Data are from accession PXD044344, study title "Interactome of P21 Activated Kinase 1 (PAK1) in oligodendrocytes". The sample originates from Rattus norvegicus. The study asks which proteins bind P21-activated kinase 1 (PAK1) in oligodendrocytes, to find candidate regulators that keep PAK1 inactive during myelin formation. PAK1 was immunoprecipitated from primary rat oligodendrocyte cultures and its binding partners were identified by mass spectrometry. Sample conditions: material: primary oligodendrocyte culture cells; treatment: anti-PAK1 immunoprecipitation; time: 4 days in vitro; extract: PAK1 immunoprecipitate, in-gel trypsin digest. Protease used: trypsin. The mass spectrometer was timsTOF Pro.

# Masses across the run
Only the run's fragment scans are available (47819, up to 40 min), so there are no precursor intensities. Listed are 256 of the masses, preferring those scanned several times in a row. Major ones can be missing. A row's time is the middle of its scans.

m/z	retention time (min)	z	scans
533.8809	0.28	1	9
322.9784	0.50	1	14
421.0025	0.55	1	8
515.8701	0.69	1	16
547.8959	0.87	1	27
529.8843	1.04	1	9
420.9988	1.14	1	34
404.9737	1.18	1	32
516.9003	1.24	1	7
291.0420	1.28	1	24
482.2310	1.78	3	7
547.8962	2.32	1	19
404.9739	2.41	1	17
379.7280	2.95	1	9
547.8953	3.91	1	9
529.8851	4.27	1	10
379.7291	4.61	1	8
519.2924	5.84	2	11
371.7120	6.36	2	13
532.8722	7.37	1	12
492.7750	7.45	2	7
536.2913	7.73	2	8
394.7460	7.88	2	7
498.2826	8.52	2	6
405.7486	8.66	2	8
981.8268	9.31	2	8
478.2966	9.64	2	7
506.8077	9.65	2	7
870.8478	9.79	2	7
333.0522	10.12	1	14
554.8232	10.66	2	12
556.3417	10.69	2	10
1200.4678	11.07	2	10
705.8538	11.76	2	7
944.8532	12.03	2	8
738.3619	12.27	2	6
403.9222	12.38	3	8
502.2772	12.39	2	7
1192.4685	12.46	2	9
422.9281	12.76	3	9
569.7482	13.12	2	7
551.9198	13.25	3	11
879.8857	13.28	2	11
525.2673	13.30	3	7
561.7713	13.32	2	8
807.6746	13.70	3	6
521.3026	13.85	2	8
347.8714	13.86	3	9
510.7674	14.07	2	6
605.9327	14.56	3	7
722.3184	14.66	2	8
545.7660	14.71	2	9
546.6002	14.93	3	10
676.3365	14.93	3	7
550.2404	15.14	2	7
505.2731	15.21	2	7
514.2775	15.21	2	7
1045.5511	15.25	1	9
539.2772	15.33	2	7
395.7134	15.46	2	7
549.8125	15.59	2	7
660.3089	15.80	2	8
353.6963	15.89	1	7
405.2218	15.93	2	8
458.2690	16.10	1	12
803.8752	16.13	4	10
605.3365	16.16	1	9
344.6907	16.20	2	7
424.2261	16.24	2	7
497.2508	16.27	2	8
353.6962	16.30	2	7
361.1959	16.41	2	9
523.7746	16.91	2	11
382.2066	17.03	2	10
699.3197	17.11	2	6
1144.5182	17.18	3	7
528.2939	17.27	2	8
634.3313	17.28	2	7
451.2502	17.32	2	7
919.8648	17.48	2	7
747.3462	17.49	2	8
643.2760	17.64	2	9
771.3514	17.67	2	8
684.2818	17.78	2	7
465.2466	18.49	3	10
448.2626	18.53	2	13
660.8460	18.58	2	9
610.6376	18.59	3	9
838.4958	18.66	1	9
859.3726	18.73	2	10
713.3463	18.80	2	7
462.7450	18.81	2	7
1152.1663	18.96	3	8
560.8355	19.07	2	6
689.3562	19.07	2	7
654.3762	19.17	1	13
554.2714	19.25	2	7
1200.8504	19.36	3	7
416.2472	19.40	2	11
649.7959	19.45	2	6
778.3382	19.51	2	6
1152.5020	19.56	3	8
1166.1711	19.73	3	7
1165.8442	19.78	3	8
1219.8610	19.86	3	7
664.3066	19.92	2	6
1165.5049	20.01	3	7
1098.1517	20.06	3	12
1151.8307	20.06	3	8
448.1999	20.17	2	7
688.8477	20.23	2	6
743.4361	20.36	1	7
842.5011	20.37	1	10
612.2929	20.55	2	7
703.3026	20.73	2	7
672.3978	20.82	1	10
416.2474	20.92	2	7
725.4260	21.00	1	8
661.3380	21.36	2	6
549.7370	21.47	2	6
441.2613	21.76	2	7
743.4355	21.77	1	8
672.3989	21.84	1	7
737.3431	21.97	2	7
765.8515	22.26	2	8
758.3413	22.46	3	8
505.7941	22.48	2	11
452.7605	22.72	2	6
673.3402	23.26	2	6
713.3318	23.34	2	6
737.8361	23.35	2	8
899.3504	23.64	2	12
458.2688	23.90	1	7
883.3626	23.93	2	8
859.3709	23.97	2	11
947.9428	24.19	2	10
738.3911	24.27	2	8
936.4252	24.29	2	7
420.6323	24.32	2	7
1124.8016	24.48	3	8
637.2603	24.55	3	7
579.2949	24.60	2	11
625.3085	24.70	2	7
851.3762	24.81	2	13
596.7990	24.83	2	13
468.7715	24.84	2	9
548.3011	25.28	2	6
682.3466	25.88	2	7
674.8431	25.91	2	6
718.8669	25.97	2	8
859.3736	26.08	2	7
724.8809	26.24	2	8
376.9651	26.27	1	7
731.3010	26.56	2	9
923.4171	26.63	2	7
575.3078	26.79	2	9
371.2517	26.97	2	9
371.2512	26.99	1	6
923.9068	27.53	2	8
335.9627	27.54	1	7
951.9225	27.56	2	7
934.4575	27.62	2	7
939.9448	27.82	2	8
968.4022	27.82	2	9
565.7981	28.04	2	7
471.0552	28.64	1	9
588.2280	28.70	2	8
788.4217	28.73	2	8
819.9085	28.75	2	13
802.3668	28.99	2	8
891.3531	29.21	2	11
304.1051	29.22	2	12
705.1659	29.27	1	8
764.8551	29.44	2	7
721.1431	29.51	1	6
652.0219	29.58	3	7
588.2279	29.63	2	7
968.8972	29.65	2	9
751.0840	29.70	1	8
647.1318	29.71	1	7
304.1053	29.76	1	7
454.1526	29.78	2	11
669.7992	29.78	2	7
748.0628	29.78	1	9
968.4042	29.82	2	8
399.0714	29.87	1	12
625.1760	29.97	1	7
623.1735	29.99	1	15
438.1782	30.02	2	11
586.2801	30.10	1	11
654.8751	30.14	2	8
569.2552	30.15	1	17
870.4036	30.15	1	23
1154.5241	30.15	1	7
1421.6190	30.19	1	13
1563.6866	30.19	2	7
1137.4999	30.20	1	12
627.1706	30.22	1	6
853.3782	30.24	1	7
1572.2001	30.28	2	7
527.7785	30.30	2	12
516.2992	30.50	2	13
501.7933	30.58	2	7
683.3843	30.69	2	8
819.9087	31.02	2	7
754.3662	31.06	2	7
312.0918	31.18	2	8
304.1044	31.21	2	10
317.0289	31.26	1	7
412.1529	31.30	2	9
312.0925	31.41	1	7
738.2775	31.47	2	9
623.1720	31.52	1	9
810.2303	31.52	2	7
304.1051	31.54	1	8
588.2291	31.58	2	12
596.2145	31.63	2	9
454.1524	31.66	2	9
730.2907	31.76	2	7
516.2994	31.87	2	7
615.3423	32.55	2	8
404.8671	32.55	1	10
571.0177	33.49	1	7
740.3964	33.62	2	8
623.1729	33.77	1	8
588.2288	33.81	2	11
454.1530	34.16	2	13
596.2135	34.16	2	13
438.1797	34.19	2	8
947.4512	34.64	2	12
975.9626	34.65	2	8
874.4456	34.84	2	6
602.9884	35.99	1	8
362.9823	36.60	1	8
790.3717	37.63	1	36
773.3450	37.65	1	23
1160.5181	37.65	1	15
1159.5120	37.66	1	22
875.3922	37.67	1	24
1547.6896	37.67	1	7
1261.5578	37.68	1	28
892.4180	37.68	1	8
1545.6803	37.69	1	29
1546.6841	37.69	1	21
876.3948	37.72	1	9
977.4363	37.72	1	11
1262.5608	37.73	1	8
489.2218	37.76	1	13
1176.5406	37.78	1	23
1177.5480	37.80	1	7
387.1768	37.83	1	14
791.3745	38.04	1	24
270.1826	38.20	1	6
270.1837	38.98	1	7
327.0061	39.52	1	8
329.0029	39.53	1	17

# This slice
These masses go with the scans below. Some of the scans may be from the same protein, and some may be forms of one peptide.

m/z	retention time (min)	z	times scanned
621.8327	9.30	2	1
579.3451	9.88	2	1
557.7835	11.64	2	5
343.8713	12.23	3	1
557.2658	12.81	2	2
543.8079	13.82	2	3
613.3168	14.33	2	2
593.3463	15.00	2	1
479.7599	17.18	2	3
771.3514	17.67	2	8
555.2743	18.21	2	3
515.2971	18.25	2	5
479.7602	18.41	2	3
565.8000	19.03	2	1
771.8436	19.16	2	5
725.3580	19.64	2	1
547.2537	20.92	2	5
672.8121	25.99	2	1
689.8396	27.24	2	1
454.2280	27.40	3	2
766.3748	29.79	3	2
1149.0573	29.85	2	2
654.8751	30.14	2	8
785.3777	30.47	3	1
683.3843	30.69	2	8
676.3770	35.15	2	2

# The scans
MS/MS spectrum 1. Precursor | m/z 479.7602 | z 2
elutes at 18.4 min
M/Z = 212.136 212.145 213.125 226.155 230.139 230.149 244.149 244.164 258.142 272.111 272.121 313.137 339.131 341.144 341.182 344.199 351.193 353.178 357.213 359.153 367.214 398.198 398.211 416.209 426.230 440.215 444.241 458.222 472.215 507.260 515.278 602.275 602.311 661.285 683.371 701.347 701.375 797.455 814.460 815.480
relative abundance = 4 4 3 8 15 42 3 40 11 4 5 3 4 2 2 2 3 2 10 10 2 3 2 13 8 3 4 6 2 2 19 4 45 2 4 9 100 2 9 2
Call: (+57.02)-SIVSVGDPK - 85%
Peaks accounted for: 226.155 -> y2-H2O, 230.149 -> a2, 244.164 -> y2, 258.142 -> b2, 272.121 -> VGD internal, 341.182 -> y3-H2O, 351.193 -> y7²⁺, 357.213 -> b3, 359.153 -> SVGD internal, 398.198 -> y4-H2O, 416.209 -> y4, 426.230 -> b4-H2O, 444.241 -> b4, 515.278 -> y5, 602.311 -> y6, 683.371 -> y7-H2O, 701.375 -> y7, 814.460 -> y8

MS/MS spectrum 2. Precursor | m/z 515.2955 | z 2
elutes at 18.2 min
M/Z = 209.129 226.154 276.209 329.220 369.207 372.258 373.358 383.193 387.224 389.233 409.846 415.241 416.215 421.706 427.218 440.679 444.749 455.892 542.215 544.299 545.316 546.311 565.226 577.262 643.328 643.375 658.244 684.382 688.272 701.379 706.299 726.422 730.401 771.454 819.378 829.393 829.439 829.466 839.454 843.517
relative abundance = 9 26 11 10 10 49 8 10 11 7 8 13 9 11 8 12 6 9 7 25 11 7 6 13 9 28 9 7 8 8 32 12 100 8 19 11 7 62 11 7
Call: SIVSVGDPKK - 99%
Peaks accounted for: 226.154 -> PK internal, 369.207 -> b4-H2O, 372.258 -> y3, 387.224 -> b4, 415.241 -> y8²⁺, 544.299 -> y5, 643.375 -> y6, 730.401 -> y7, 829.466 -> y8

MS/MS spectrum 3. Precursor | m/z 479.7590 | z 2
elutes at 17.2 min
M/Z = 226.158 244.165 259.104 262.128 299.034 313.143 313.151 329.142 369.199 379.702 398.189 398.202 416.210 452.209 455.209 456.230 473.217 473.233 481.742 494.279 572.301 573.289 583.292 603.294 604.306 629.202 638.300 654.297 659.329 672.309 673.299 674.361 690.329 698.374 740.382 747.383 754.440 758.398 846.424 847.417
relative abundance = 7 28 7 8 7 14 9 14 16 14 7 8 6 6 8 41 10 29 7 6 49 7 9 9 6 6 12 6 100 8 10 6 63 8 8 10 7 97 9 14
Compared with scan 2, the neutral mass is about 71.07 Da lighter. Moved by the same mass, divided by the ion's charge: that scan's y5 to 473.233 (y4 here), y6 to 572.301 (y5 here), y7 to 659.329 (y6 here), y8 to 758.398 (y7 here), y8²⁺ to 379.702 (y7²⁺ here).
Call: SIVSVGD(+57.02)PK - 90%
Peaks accounted for: 244.165 -> y2, 329.142 -> VGD(+57.02) internal, 379.702 -> y7²⁺, 398.202 -> y3-H2O, 416.210 -> y3, 473.233 -> y4, 572.301 -> y5, 659.329 -> y6, 740.382 -> y7-H2O, 758.398 -> y7

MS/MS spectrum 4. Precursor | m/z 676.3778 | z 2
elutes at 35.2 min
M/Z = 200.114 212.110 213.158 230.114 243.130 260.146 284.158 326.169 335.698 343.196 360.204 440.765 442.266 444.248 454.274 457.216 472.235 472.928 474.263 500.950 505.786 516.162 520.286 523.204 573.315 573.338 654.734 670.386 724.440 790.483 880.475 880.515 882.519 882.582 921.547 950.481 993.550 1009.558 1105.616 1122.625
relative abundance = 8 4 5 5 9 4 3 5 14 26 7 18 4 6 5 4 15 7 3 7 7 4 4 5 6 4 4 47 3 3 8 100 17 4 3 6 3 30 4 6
Call: (+43.01)-SVIEPLPVTPTR - 85%
Peaks accounted for: 213.158 -> VI internal, 230.114 -> b2, 335.698 -> y6²⁺, 343.196 -> b3, 440.765 -> y8²⁺, 472.235 -> b4, 474.263 -> y4, 573.338 -> y5, 670.386 -> y6, 880.515 -> y8, 1009.558 -> y9, 1105.616 -> y10-NH3

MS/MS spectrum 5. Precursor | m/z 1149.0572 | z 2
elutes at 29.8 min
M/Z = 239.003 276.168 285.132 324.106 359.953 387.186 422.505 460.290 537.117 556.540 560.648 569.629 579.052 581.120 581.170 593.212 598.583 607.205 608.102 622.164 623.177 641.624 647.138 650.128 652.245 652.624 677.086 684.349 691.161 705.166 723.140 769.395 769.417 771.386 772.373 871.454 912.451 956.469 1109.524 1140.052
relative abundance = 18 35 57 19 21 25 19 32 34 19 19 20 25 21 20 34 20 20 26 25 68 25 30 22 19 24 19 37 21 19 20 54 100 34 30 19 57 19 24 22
Call: DVATSPISPTENNTTPPDALTR - 90%
Peaks accounted for: 276.168 -> y2, 387.186 -> b4, 460.290 -> y4, 684.349 -> b7, 769.417 -> y7, 771.386 -> b8, 912.451 -> y17²⁺, 1140.052 -> prec-H2O²⁺

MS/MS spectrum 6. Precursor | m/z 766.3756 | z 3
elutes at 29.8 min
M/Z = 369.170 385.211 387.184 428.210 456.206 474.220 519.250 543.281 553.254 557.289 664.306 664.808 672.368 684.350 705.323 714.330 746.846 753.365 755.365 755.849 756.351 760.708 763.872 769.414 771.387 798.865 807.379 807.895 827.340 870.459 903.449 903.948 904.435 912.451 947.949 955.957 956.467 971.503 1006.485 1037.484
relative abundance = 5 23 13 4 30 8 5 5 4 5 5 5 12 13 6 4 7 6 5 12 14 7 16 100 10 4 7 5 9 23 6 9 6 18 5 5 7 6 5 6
Same neutral mass as scan 5, at another charge and at about the same time. Shared peaks include that scan's b4, b7, b8, y7 and y17²⁺.
Call: DVATSPISPTENNTTPPDALTR - 90%
Peaks accounted for: 369.170 -> b4-H2O, 385.211 -> y7²⁺, 387.184 -> b4, 456.206 -> b5-H2O, 474.220 -> b5, 543.281 -> y10²⁺, 553.254 -> b6-H2O, 557.289 -> y5-H2O, 664.808 -> y12²⁺, 672.368 -> y6, 684.350 -> b7, 753.365 -> b8-H2O, 755.365 -> y14-NH3²⁺, 760.708 -> prec-NH3³⁺, 763.872 -> y14²⁺, 769.414 -> y7, 771.387 -> b8, 798.865 -> y15-NH3²⁺, 807.379 -> y15²⁺, 870.459 -> y8, 903.449 -> y17-H2O²⁺, 903.948 -> y17-NH3²⁺, 912.451 -> y17²⁺, 955.957 -> y18²⁺, 956.467 -> y18²⁺ iso1, 971.503 -> y9, 1006.485 -> y19²⁺

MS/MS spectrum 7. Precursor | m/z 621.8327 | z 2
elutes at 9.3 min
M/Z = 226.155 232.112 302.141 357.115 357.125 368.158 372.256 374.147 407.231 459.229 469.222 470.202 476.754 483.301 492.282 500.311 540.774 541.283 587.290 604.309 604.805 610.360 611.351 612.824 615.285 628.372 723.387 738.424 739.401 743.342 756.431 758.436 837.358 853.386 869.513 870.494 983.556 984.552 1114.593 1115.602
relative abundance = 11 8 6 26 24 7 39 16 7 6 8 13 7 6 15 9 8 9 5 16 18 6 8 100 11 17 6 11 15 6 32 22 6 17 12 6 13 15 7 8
Call: QMNLQQQPKK - 99%
Peaks accounted for: 226.155 -> PK internal, 232.112 -> a2, 357.125 -> b3-NH3, 372.256 -> y3, 374.147 -> b3, 469.222 -> b4-H2O, 470.202 -> b4-NH3, 492.282 -> y8²⁺, 500.311 -> y4, 587.290 -> a5, 611.351 -> y5-NH3, 612.824 -> prec-H2O²⁺, 615.285 -> b5, 628.372 -> y5, 739.401 -> y6-NH3, 743.342 -> b6, 756.431 -> y6, 853.386 -> b7-H2O, 869.513 -> y7, 983.556 -> y8, 984.552 -> y8 iso1, 1114.593 -> y9, 1115.602 -> y9 iso1

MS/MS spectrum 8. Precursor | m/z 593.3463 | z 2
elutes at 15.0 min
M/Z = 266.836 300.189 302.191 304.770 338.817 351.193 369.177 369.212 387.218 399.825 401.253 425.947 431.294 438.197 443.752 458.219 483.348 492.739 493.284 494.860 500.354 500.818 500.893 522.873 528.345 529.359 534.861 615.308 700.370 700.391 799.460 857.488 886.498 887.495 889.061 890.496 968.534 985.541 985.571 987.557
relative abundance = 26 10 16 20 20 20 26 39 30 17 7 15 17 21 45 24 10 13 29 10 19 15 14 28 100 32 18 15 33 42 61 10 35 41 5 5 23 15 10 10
Call: SIVSVGDPK(+27.99)KK - 45%; else SIVSVGDPKK(+27.99)K - 35%; else SIVSVGDPKKK(+27.99) - 10%
The site of the modification is ambiguous.
Peaks accounted for, taking the likeliest candidate: 300.189 -> b3, 369.177 -> DPK(+27.99) internal, 369.212 -> b4-H2O, 387.218 -> b4, 431.294 -> y3, 443.752 -> y8²⁺, 493.284 -> y9²⁺, 528.345 -> y4, 700.391 -> y6, 799.460 -> y7, 886.498 -> y8, 968.534 -> y9-NH3, 985.571 -> y9

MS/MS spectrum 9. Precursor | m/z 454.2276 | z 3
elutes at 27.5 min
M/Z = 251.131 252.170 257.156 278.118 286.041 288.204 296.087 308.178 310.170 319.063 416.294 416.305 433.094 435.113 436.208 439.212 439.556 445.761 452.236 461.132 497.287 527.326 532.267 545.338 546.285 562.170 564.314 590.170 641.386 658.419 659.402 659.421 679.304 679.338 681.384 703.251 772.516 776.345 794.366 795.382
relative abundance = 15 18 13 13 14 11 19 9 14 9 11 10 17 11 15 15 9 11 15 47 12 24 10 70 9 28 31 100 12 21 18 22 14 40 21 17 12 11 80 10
Call: M(+15.99)SD(-18.01)EEILEKLR - 30%; else M(+15.99)SDE(-18.01)EILEKLR - 20%; else M(+15.99)S(-18.01)DEEILEKLR - 20%; else M(+15.99)SDEE(-18.01)ILEKLR - 20%
The site of the modification is ambiguous.
Peaks accounted for, taking the likeliest candidate: 288.204 -> y2, 416.294 -> y3, 461.132 -> b4, 527.326 -> y4-H2O, 545.338 -> y4, 590.170 -> b5, 641.386 -> y5-NH3, 658.419 -> y5, 703.251 -> b6

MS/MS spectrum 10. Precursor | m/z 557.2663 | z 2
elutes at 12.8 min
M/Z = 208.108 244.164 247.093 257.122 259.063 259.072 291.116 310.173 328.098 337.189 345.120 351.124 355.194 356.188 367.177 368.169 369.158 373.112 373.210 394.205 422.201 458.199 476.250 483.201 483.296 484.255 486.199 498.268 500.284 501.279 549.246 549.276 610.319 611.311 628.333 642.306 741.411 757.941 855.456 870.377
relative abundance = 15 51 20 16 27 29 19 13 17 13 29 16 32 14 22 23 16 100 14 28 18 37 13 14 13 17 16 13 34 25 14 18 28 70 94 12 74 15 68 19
Call: (-17.03)-QM(+15.99)NLQQQPK - 99%
Peaks accounted for: 244.164 -> y2, 257.122 -> QQ internal, 259.072 -> b2, 345.120 -> a3, 355.194 -> y3-NH3, 356.188 -> NLQ internal, 373.112 -> b3, 422.201 -> b4-CH4SO, 458.199 -> a4, 486.199 -> b4, 500.284 -> y4, 611.311 -> y5-NH3, 628.333 -> y5, 741.411 -> y6, 855.456 -> y7, 870.377 -> b7

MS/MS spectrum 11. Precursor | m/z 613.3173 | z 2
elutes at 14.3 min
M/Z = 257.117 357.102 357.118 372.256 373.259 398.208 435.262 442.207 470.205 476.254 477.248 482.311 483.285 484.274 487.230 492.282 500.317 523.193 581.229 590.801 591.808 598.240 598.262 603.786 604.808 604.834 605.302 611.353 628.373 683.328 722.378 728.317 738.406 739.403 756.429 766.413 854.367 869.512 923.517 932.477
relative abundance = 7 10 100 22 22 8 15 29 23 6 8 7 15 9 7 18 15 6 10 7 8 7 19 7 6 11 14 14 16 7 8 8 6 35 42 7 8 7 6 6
Relative to scan 7, the neutral mass is about 17.03 Da lighter. Recurring here: that scan's y3, y4, y5, y6, y7 and y8²⁺. Moved by the same mass: scan 7's b3 to 357.118, b5 to 598.262.
Call: (-17.03)-QMNLQQQPKK - 99%
Peaks accounted for: 357.118 -> b3, 372.256 -> y3, 435.262 -> y7²⁺, 442.207 -> a4, 470.205 -> b4, 483.285 -> y4-NH3, 487.230 -> MNLQ internal, 492.282 -> y8²⁺, 500.317 -> y4, 581.229 -> b5-NH3, 598.262 -> b5, 604.808 -> prec-NH3²⁺, 611.353 -> y5-NH3, 628.373 -> y5, 739.403 -> y6-NH3, 756.429 -> y6, 854.367 -> b7, 869.512 -> y7

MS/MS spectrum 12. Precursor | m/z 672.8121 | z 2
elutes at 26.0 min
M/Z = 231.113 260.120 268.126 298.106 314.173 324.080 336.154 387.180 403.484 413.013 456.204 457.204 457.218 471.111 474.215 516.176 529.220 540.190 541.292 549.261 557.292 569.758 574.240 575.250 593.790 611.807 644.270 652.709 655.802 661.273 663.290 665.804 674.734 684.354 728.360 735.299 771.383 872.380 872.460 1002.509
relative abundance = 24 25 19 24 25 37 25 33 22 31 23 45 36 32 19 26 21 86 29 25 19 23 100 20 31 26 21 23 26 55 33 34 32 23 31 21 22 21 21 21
Relative to scan 5, this peptide measures about 952.49 Da lighter. Shared peaks include scan 5's b4, b7 and b8.
Call: DVATSPISPTENN - 80%
Peaks accounted for: 260.120 -> ATS internal, 268.126 -> b3-H2O, 387.180 -> b4, 456.204 -> b5-H2O, 474.215 -> b5, 574.240 -> y5, 661.273 -> y6, 684.354 -> b7, 771.383 -> b8

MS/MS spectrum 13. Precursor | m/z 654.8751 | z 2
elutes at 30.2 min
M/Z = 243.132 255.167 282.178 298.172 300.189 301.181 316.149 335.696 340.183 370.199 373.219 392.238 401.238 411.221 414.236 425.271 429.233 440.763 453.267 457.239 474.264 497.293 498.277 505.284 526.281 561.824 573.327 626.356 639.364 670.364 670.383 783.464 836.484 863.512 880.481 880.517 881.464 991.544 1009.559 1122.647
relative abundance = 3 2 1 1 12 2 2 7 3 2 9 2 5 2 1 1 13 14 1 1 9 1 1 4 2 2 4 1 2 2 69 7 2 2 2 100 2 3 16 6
Relative to scan 4, this peptide measures about 43.01 Da lighter. The peaks in common include scan 4's y4, y5, y6, y6²⁺, y8, y8²⁺ and y9. Moved by the same mass: scan 4's b3 to 300.189, b4 to 429.233.
Call: SVIEPLPVTPTR - 99%
Peaks accounted for: 243.132 -> IE internal, 282.178 -> b3-H2O, 298.172 -> PVT internal, 300.189 -> b3, 335.696 -> y6²⁺, 340.183 -> IEP internal, 373.219 -> y3, 392.238 -> y7²⁺, 401.238 -> a4, 411.221 -> b4-H2O, 429.233 -> b4, 440.763 -> y8²⁺, 453.267 -> IEPL internal, 457.239 -> y4-NH3, 474.264 -> y4, 505.284 -> y9²⁺, 526.281 -> b5, 561.824 -> y10²⁺, 573.327 -> y5, 639.364 -> b6, 670.383 -> y6, 783.464 -> y7, 880.517 -> y8, 991.544 -> y9-H2O, 1009.559 -> y9, 1122.647 -> y10

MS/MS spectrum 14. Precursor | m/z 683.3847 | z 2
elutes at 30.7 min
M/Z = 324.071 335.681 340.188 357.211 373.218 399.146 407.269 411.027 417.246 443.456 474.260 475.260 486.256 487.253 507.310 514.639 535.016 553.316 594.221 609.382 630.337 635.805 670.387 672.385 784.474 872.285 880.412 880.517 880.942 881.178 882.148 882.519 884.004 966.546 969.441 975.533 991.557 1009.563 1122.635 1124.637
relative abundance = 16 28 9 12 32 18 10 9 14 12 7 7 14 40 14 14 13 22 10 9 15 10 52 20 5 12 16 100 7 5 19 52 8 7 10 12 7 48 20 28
Against scan 13, the neutral mass is about 57.02 Da heavier. Shared peaks include scan 13's y3, y4, y6, y8, y9 and y10. Shifted by that mass: scan 13's b3 to 357.211, b4 to 486.256.
Call: (+57.02)-SVIEPLPVTPTR - 70%
Peaks accounted for: 357.211 -> b3, 373.218 -> y3, 474.260 -> y4, 486.256 -> b4, 553.316 -> y10-NH3²⁺, 670.387 -> y6, 880.517 -> y8, 975.533 -> b9-H2O, 991.557 -> y9-H2O, 1009.563 -> y9, 1122.635 -> y10

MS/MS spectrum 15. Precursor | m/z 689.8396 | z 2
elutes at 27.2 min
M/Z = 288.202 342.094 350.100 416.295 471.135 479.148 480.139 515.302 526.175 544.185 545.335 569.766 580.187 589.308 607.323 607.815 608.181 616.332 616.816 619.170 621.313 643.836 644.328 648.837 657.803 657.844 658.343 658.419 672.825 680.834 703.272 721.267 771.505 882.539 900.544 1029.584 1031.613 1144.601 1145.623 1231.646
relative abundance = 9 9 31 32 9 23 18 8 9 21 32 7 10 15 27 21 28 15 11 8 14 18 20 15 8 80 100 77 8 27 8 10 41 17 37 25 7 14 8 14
Call: M(+15.99)SDEEILEKLR - 99%
Peaks accounted for: 288.202 -> y2, 350.100 -> b3, 416.295 -> y3, 479.148 -> b4, 515.302 -> y8²⁺, 544.185 -> b5-CH4SO, 545.335 -> y4, 580.187 -> a5, 607.323 -> y10-H2O²⁺, 607.815 -> y10-NH3²⁺, 608.181 -> b5, 616.332 -> y10²⁺, 657.844 -> prec-CH4SO²⁺, 658.343 -> prec-CH4SO²⁺ iso1, 658.419 -> y5, 680.834 -> prec-H2O²⁺, 721.267 -> b6, 771.505 -> y6, 882.539 -> y7-H2O, 900.544 -> y7, 1029.584 -> y8, 1144.601 -> y9, 1231.646 -> y10

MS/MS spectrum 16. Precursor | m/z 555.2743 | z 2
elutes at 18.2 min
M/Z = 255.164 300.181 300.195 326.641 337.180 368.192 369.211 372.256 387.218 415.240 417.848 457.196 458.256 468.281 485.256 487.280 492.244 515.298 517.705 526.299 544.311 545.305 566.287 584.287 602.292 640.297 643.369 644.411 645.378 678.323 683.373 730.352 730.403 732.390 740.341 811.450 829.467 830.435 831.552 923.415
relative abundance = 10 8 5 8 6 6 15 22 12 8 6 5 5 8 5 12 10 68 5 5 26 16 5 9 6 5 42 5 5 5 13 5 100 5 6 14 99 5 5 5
Compared with scan 2, the neutral mass is about 79.96 Da heavier. Recurring here: that scan's y3, y6, y7, y8 and y8²⁺.
Call: S(+79.97)IVSVGDPKK - 90%
Peaks accounted for: 369.211 -> b4-H3PO4, 372.256 -> y3, 415.240 -> y8²⁺, 468.281 -> b5-H3PO4, 487.280 -> y4, 526.299 -> y5-H2O, 643.369 -> y6, 730.403 -> y7, 811.450 -> y8-H2O, 829.467 -> y8

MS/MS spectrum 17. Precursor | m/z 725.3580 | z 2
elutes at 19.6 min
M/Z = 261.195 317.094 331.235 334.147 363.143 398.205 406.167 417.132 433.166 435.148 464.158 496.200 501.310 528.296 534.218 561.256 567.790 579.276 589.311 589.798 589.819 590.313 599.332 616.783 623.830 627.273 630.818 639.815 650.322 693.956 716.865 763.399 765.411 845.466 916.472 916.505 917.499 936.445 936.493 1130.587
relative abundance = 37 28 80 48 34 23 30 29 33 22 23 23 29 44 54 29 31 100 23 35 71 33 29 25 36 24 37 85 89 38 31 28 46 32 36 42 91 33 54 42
Call: TAM(+15.99)DVATGQEVAIK - 75%
Peaks accounted for: 331.235 -> y3, 435.148 -> b4, 534.218 -> b5, 630.818 -> y12-NH3²⁺, 716.865 -> prec-NH3²⁺, 845.466 -> y8, 916.505 -> y9, 1130.587 -> y11

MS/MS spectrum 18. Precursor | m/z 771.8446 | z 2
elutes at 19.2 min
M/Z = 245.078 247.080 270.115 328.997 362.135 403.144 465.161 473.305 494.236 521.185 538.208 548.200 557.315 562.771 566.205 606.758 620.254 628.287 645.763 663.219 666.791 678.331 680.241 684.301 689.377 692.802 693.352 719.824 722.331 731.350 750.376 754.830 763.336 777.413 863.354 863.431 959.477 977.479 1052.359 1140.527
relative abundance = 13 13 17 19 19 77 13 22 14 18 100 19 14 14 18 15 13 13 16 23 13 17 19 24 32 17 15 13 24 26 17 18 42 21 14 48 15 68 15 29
Call: SAEDYNSSN(+0.98)TLNVK - 85%; else SAEDYNSSNTLN(+0.98)VK - 10%
The site of the modification is ambiguous.
Peaks accounted for, taking the likeliest candidate: 403.144 -> b4, 473.305 -> y4, 538.208 -> a5, 548.200 -> b5-H2O, 557.315 -> y5-NH3, 566.205 -> b5, 628.287 -> y11²⁺, 663.219 -> b6-NH3, 680.241 -> b6, 684.301 -> y12-NH3²⁺, 689.377 -> y6, 692.802 -> y12²⁺, 719.824 -> y13-NH3²⁺, 763.336 -> prec-NH3²⁺, 863.431 -> y8, 959.477 -> y9-H2O, 977.479 -> y9, 1052.359 -> b10-H2O, 1140.527 -> y10

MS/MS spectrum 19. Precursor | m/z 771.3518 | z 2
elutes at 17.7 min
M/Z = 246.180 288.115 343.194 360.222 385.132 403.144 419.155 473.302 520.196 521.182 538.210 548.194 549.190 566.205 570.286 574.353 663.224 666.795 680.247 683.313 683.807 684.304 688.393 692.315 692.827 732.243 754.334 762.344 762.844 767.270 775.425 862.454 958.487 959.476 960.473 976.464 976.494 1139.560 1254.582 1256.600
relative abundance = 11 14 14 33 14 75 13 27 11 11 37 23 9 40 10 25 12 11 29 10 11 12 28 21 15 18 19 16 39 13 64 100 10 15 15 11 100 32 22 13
Relative to scan 18, this peptide measures about 0.99 Da lighter. Shared peaks include scan 18's b4, b5, b6 and y4. Shifted by that mass, divided by the ion's charge: scan 18's y6 to 688.393, y8 to 862.454, y9 to 976.494, y10 to 1139.560, y12²⁺ to 692.315.
Call: SAEDYNSSNTLNVK - 99%
Peaks accounted for: 246.180 -> y2, 288.115 -> b3, 343.194 -> y3-NH3, 360.222 -> y3, 385.132 -> b4-H2O, 403.144 -> b4, 473.302 -> y4, 538.210 -> a5, 548.194 -> b5-H2O, 566.205 -> b5, 570.286 -> y10²⁺, 574.353 -> y5, 663.224 -> b6-NH3, 680.247 -> b6, 683.313 -> y12-H2O²⁺, 683.807 -> y12-NH3²⁺, 684.304 -> y12-NH3²⁺ iso1, 688.393 -> y6, 692.315 -> y12²⁺, 762.344 -> prec-H2O²⁺, 762.844 -> prec-NH3²⁺, 767.270 -> b7, 775.425 -> y7, 862.454 -> y8, 958.487 -> y9-H2O, 959.476 -> y9-NH3, 960.473 -> y9-NH3 iso1, 976.494 -> y9, 1139.560 -> y10, 1254.582 -> y11

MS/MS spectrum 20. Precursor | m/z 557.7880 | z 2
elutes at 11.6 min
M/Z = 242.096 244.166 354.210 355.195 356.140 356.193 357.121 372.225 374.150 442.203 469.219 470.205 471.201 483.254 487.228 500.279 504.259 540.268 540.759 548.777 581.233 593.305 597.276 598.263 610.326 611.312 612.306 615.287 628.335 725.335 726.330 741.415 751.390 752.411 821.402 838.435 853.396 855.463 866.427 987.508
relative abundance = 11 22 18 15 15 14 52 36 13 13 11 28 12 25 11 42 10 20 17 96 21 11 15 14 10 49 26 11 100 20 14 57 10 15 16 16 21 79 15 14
Relative to scan 7, the neutral mass is about 128.09 Da lighter. The peaks in common include that scan's b3 and b5. Shifted by that mass: that scan's y3 to 244.166 (y2 here), y4 to 372.225 (y3 here), y5 to 500.279 (y4 here), y6 to 628.335 (y5 here), y7 to 741.415 (y6 here).
Call: QMNLQQQPK - 99%
Peaks accounted for: 242.096 -> b2-H2O, 244.166 -> y2, 354.210 -> y3-H2O, 355.195 -> y3-NH3, 356.140 -> b3-H2O, 356.193 -> NLQ internal, 357.121 -> b3-NH3, 372.225 -> y3, 374.150 -> b3, 469.219 -> b4-H2O, 470.205 -> b4-NH3, 483.254 -> y4-NH3, 487.228 -> b4, 500.279 -> y4, 548.777 -> prec-H2O²⁺, 597.276 -> b5-H2O, 598.263 -> b5-NH3, 611.312 -> y5-NH3, 615.287 -> b5, 628.335 -> y5, 725.335 -> b6-H2O, 726.330 -> b6-NH3, 741.415 -> y6, 838.435 -> y7-NH3, 853.396 -> b7-H2O, 855.463 -> y7

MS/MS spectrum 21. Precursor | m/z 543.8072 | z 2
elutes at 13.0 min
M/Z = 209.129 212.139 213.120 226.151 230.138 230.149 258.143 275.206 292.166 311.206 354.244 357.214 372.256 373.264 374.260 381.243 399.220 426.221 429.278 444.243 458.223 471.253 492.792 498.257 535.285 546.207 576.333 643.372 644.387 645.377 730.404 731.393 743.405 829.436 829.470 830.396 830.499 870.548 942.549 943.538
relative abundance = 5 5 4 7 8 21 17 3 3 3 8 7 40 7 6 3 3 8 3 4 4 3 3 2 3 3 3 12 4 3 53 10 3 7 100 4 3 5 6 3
Compared with scan 2, the neutral mass is about 57.02 Da heavier. Recurring here: that scan's y3, y6, y7 and y8. Shifted by that mass: scan 2's b4 to 444.243.
Call: (+57.02)-SIVSVGDPKK - 85%
Peaks accounted for: 226.151 -> PK internal, 230.149 -> a2, 258.143 -> b2, 275.206 -> y2, 354.244 -> y3-H2O, 357.214 -> b3, 372.256 -> y3, 444.243 -> b4, 643.372 -> y6, 730.404 -> y7, 829.470 -> y8, 942.549 -> y9

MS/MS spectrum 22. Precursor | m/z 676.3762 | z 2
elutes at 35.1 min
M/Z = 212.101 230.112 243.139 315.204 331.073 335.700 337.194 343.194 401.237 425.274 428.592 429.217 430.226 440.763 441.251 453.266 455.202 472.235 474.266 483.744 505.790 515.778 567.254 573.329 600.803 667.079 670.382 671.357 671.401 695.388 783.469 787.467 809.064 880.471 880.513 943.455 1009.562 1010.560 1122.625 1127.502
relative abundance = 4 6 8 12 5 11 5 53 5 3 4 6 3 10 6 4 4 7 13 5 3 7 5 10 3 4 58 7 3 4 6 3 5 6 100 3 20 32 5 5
The same precursor as scan 4 and at about the same time. Shared peaks include that scan's b4, y4, y5, y6, y6²⁺, y8, y8²⁺ and y9.
Call: (+43.01)-SVIEPLPVTPTR - 85%
Peaks accounted for: 212.101 -> b2-H2O, 230.112 -> b2, 315.204 -> a3, 335.700 -> y6²⁺, 343.194 -> b3, 440.763 -> y8²⁺, 453.266 -> IEPL internal, 472.235 -> b4, 474.266 -> y4, 573.329 -> y5, 670.382 -> y6, 783.469 -> y7, 880.513 -> y8, 1009.562 -> y9, 1122.625 -> y10

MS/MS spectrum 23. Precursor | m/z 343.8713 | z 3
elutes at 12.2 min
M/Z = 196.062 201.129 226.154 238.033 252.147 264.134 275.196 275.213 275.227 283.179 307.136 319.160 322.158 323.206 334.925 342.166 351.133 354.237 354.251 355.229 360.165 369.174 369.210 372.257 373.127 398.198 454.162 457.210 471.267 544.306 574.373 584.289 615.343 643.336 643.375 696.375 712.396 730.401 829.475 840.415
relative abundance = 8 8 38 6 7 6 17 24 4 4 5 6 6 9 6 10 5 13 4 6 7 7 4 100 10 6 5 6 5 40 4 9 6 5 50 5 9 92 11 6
The same neutral mass as scan 2, in a different charge state, but 6 min earlier. Shared peaks include scan 2's y3, y5, y6, y7 and y8.
Call: SIVSVGDPKK - 90%
Peaks accounted for: 226.154 -> PK internal, 354.251 -> y3-H2O, 355.229 -> y3-NH3, 369.174 -> VGDP internal, 369.210 -> b4-H2O, 372.257 -> y3, 398.198 -> GDPK internal, 544.306 -> y5, 643.375 -> y6, 712.396 -> y7-H2O, 730.401 -> y7, 829.475 -> y8

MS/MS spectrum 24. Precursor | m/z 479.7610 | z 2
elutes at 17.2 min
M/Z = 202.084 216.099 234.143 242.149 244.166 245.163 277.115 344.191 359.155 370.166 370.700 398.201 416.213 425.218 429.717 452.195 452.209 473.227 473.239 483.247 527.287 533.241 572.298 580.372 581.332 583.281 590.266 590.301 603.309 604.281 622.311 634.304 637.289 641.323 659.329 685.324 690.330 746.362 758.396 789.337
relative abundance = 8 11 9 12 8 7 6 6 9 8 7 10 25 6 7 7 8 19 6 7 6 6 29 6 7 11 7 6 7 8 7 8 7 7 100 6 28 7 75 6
Same precursor as scan 3 and at about the same time. The peaks in common include that scan's y2, y3, y4, y5, y6 and y7.
Call: SIVSVGD(+57.02)PK - 85%
Peaks accounted for: 244.166 -> y2, 370.700 -> y7-H2O²⁺, 398.201 -> y3-H2O, 416.213 -> y3, 473.239 -> y4, 572.298 -> y5, 641.323 -> y6-H2O, 659.329 -> y6, 758.396 -> y7

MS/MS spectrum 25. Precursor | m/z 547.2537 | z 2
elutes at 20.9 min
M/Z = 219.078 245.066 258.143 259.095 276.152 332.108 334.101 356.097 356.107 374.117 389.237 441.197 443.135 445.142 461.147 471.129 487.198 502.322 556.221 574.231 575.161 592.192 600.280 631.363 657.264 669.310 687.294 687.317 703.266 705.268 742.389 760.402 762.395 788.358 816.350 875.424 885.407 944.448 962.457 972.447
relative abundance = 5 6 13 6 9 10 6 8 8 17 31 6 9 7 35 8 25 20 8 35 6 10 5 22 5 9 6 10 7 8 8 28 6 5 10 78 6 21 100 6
Call: MSDEEILEK - 99%
Peaks accounted for: 219.078 -> b2, 258.143 -> y2-H2O, 276.152 -> y2, 332.108 -> SDE internal, 334.101 -> b3, 356.107 -> DEE-H2O internal, 374.117 -> DEE internal, 389.237 -> y3, 445.142 -> b4-H2O, 461.147 -> SDEE internal, 487.198 -> DEEI internal, 502.322 -> y4, 592.192 -> b5, 631.363 -> y5, 705.268 -> b6, 742.389 -> y6-H2O, 760.402 -> y6, 875.424 -> y7, 944.448 -> y8-H2O, 962.457 -> y8

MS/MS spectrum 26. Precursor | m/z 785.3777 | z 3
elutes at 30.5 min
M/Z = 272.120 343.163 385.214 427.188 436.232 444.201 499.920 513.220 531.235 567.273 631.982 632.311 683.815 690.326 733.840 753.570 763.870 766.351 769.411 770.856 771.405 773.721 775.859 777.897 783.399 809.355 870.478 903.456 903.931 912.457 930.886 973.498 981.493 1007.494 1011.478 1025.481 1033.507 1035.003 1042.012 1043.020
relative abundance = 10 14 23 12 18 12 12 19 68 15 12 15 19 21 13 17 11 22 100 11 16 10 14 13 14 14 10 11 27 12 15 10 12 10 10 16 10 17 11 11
Call: (+57.02)-DVATSPISPTENNTTPPDALTR - 35%
Peaks accounted for: 272.120 -> b2, 343.163 -> b3, 385.214 -> y7²⁺, 444.201 -> b4, 513.220 -> b5-H2O, 531.235 -> b5, 763.870 -> y14²⁺, 769.411 -> y7, 870.478 -> y8, 903.456 -> y17-H2O²⁺, 903.931 -> y17-NH3²⁺, 912.457 -> y17²⁺, 1033.507 -> y20-NH3²⁺, 1042.012 -> y20²⁺

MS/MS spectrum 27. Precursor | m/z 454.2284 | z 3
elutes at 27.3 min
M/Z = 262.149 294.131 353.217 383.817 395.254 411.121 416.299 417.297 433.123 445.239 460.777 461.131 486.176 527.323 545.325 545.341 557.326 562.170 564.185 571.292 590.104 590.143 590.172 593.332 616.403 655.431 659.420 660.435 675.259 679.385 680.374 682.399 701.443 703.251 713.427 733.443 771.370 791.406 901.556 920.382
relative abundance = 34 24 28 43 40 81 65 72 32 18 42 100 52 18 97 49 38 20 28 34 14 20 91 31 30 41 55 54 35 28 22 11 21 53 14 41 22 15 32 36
Call: M(+15.99)SD(-18.01)EEILEKLR - 25%; else M(+15.99)SDEE(-18.01)ILEKLR - 20%; else M(+15.99)SDE(-18.01)EILEKLR - 20%; else M(+15.99)S(-18.01)DEEILEKLR - 20%
The site of the modification is ambiguous.
Peaks accounted for, taking the likeliest candidate: 416.299 -> y3, 461.131 -> b4, 527.323 -> y4-H2O, 545.341 -> y4, 590.172 -> b5, 675.259 -> a6, 703.251 -> b6

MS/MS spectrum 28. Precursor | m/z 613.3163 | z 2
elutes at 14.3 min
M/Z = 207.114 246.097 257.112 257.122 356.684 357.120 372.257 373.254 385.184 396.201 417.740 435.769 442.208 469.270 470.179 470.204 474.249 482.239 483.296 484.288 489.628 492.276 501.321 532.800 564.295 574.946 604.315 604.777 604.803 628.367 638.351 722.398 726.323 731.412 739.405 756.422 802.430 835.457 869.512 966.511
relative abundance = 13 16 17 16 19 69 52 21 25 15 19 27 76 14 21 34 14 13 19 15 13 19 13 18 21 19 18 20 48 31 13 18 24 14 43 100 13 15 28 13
Same precursor as scan 11 and at about the same time. The peaks in common include scan 11's b3, b4, y3, y5, y6, y7 and y8²⁺.
Call: (-17.03)-QMNLQQQPKK - 99%
Peaks accounted for: 257.122 -> QQ internal, 357.120 -> b3, 372.257 -> y3, 442.208 -> a4, 470.204 -> b4, 483.296 -> y4-NH3, 492.276 -> y8²⁺, 604.315 -> prec-H2O²⁺, 604.803 -> prec-NH3²⁺, 628.367 -> y5, 726.323 -> b6, 739.405 -> y6-NH3, 756.422 -> y6, 869.512 -> y7, 966.511 -> y8-NH3

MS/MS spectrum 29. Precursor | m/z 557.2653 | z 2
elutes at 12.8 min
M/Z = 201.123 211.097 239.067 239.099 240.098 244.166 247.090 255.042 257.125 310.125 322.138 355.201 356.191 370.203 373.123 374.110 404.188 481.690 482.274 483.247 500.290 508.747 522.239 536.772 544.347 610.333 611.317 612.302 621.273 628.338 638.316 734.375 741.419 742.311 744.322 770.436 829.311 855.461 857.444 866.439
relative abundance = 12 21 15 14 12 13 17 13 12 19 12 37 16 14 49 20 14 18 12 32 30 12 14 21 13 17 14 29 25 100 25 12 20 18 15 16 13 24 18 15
Same precursor as scan 10 and at about the same time. Recurring here: that scan's y2, y4, y5, y6 and y7.
Call: (-17.03)-QM(+15.99)NLQQQPK - 99%
Peaks accounted for: 244.166 -> y2, 257.125 -> QQ internal, 355.201 -> y3-NH3, 356.191 -> NLQ internal, 373.123 -> b3, 483.247 -> y4-NH3, 500.290 -> y4, 611.317 -> y5-NH3, 628.338 -> y5, 741.419 -> y6, 742.311 -> b6, 855.461 -> y7

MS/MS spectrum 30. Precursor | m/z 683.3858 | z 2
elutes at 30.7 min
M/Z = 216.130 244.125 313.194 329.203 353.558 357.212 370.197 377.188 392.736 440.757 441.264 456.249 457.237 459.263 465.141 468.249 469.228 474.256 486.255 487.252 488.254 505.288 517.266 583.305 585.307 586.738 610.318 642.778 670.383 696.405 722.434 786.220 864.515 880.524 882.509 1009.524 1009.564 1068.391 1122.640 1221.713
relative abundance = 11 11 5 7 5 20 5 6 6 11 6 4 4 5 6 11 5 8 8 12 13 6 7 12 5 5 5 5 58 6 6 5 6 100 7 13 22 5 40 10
Compared with scan 13, this peptide measures about 57.02 Da heavier. The peaks in common include that scan's y6, y8, y9, y9²⁺ and y10. Shifted by that mass: scan 13's b3 to 357.212, b4 to 486.255, b5 to 583.305.
Call: (+57.02)-SVIEPLPVTPTR - 80%
Peaks accounted for: 244.125 -> b2, 357.212 -> b3, 456.249 -> y4-H2O, 457.237 -> y4-NH3, 468.249 -> b4-H2O, 486.255 -> b4, 505.288 -> y9²⁺, 583.305 -> b5, 670.383 -> y6, 880.524 -> y8, 1009.564 -> y9, 1122.640 -> y10, 1221.713 -> y11

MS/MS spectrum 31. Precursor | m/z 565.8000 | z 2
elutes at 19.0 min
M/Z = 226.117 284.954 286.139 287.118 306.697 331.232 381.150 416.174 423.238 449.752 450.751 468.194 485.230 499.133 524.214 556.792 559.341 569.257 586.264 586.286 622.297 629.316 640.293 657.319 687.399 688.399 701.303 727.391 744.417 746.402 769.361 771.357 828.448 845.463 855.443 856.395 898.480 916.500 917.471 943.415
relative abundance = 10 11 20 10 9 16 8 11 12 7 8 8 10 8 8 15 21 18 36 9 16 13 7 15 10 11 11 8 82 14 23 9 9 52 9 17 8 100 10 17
Call: DVATGQEVAIK - 99%
Peaks accounted for: 286.139 -> b3, 331.232 -> y3, 416.174 -> TGQE internal, 423.238 -> y8²⁺, 449.752 -> y9-H2O²⁺, 556.792 -> prec-H2O²⁺, 559.341 -> y5, 687.399 -> y6, 701.303 -> b7, 727.391 -> y7-NH3, 744.417 -> y7, 828.448 -> y8-NH3, 845.463 -> y8, 898.480 -> y9-H2O, 916.500 -> y9

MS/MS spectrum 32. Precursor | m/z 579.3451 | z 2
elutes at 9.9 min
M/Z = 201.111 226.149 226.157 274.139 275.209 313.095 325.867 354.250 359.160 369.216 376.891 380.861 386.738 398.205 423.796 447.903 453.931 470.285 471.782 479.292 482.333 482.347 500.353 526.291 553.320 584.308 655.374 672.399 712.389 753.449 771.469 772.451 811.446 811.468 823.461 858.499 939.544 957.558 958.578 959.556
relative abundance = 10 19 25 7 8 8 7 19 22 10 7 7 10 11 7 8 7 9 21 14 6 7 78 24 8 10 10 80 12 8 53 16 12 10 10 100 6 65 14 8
Relative to scan 23, this peptide measures about 128.08 Da heavier. Shifted by that mass: scan 23's y3 to 500.353 (y4 here), y5 to 672.399 (y6 here), y6 to 771.469 (y7 here), y7 to 858.499 (y8 here), y8 to 957.558 (y9 here).
Call: SIVSVGDPKKK - 99%
Peaks accounted for: 275.209 -> y2, 354.250 -> PKK internal, 369.216 -> b4-H2O, 398.205 -> GDPK internal, 470.285 -> y9-H2O²⁺, 479.292 -> y9²⁺, 500.353 -> y4, 655.374 -> y6-NH3, 672.399 -> y6, 753.449 -> y7-H2O, 771.469 -> y7, 858.499 -> y8, 939.544 -> y9-H2O, 957.558 -> y9

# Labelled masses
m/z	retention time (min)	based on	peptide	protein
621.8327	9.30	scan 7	QMNLQQQPKK	Pak1 (or a close relative)
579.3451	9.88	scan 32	SIVSVGDPKKK	Pak1 (or a close relative)
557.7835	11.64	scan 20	QMNLQQQPK	Pak1 (or a close relative)
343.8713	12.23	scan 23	SIVSVGDPKK	Pak1 (or a close relative)
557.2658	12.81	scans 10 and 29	(-17.03)-QM(+15.99)NLQQQPK	Pak1 (or a close relative)
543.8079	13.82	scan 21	(+57.02)-SIVSVGDPKK	Pak1 (or a close relative)
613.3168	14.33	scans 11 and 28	(-17.03)-QMNLQQQPKK	Pak1 (or a close relative)
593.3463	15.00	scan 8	SIVSVGDPK(+27.99)KK (site uncertain)	Pak1 (or a close relative)
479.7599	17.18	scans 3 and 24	SIVSVGD(+57.02)PK	Pak1 (or a close relative)
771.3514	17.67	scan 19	SAEDYNSSNTLNVK	Pak1
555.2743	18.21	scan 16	S(+79.97)IVSVGDPKK	Pak1 (or a close relative)
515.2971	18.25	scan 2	SIVSVGDPKK	Pak1 (or a close relative)
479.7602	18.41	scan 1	(+57.02)-SIVSVGDPK	Pak1 (or a close relative)
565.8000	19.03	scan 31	DVATGQEVAIK	Pak1
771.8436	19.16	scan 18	SAEDYNSSN(+0.98)TLNVK (site uncertain)	Pak1
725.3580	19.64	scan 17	TAM(+15.99)DVATGQEVAIK (uncertain)	Pak1, if the peptide is right
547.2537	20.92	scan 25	MSDEEILEK	Pak1
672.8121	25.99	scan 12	DVATSPISPTENN (uncertain)	Pak1, if the peptide is right
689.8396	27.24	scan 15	M(+15.99)SDEEILEKLR	Pak1
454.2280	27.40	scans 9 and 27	M(+15.99)SD(-18.01)EEILEKLR (site uncertain)	Pak1
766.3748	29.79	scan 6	DVATSPISPTENNTTPPDALTR	Pak1
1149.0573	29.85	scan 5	DVATSPISPTENNTTPPDALTR	Pak1
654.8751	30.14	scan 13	SVIEPLPVTPTR	Pak1
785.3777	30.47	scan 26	(+57.02)-DVATSPISPTENNTTPPDALTR (only a guess)	Pak1, if the peptide is right
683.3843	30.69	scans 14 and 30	(+57.02)-SVIEPLPVTPTR (uncertain)	Pak1, if the peptide is right
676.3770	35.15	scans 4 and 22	(+43.01)-SVIEPLPVTPTR	Pak1

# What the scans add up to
- Scans 1, 2, 3, 4, 5, 6, 7, 8, 9, 10, 11, 13, 15, 16, 18, 19, 20, 21, 22, 23, 24, 25, 27, 28, 29, 31 and 32: 11 peptides of Serine/threonine-protein kinase PAK 1 (Pak1, P35465). These scans cover residues 149-162, 203-236, 247-268 and 288-308 of its 544 residues. 5 of the peptides could also come from a close relative. Scans 12, 14, 17, 26 and 30 may belong here too.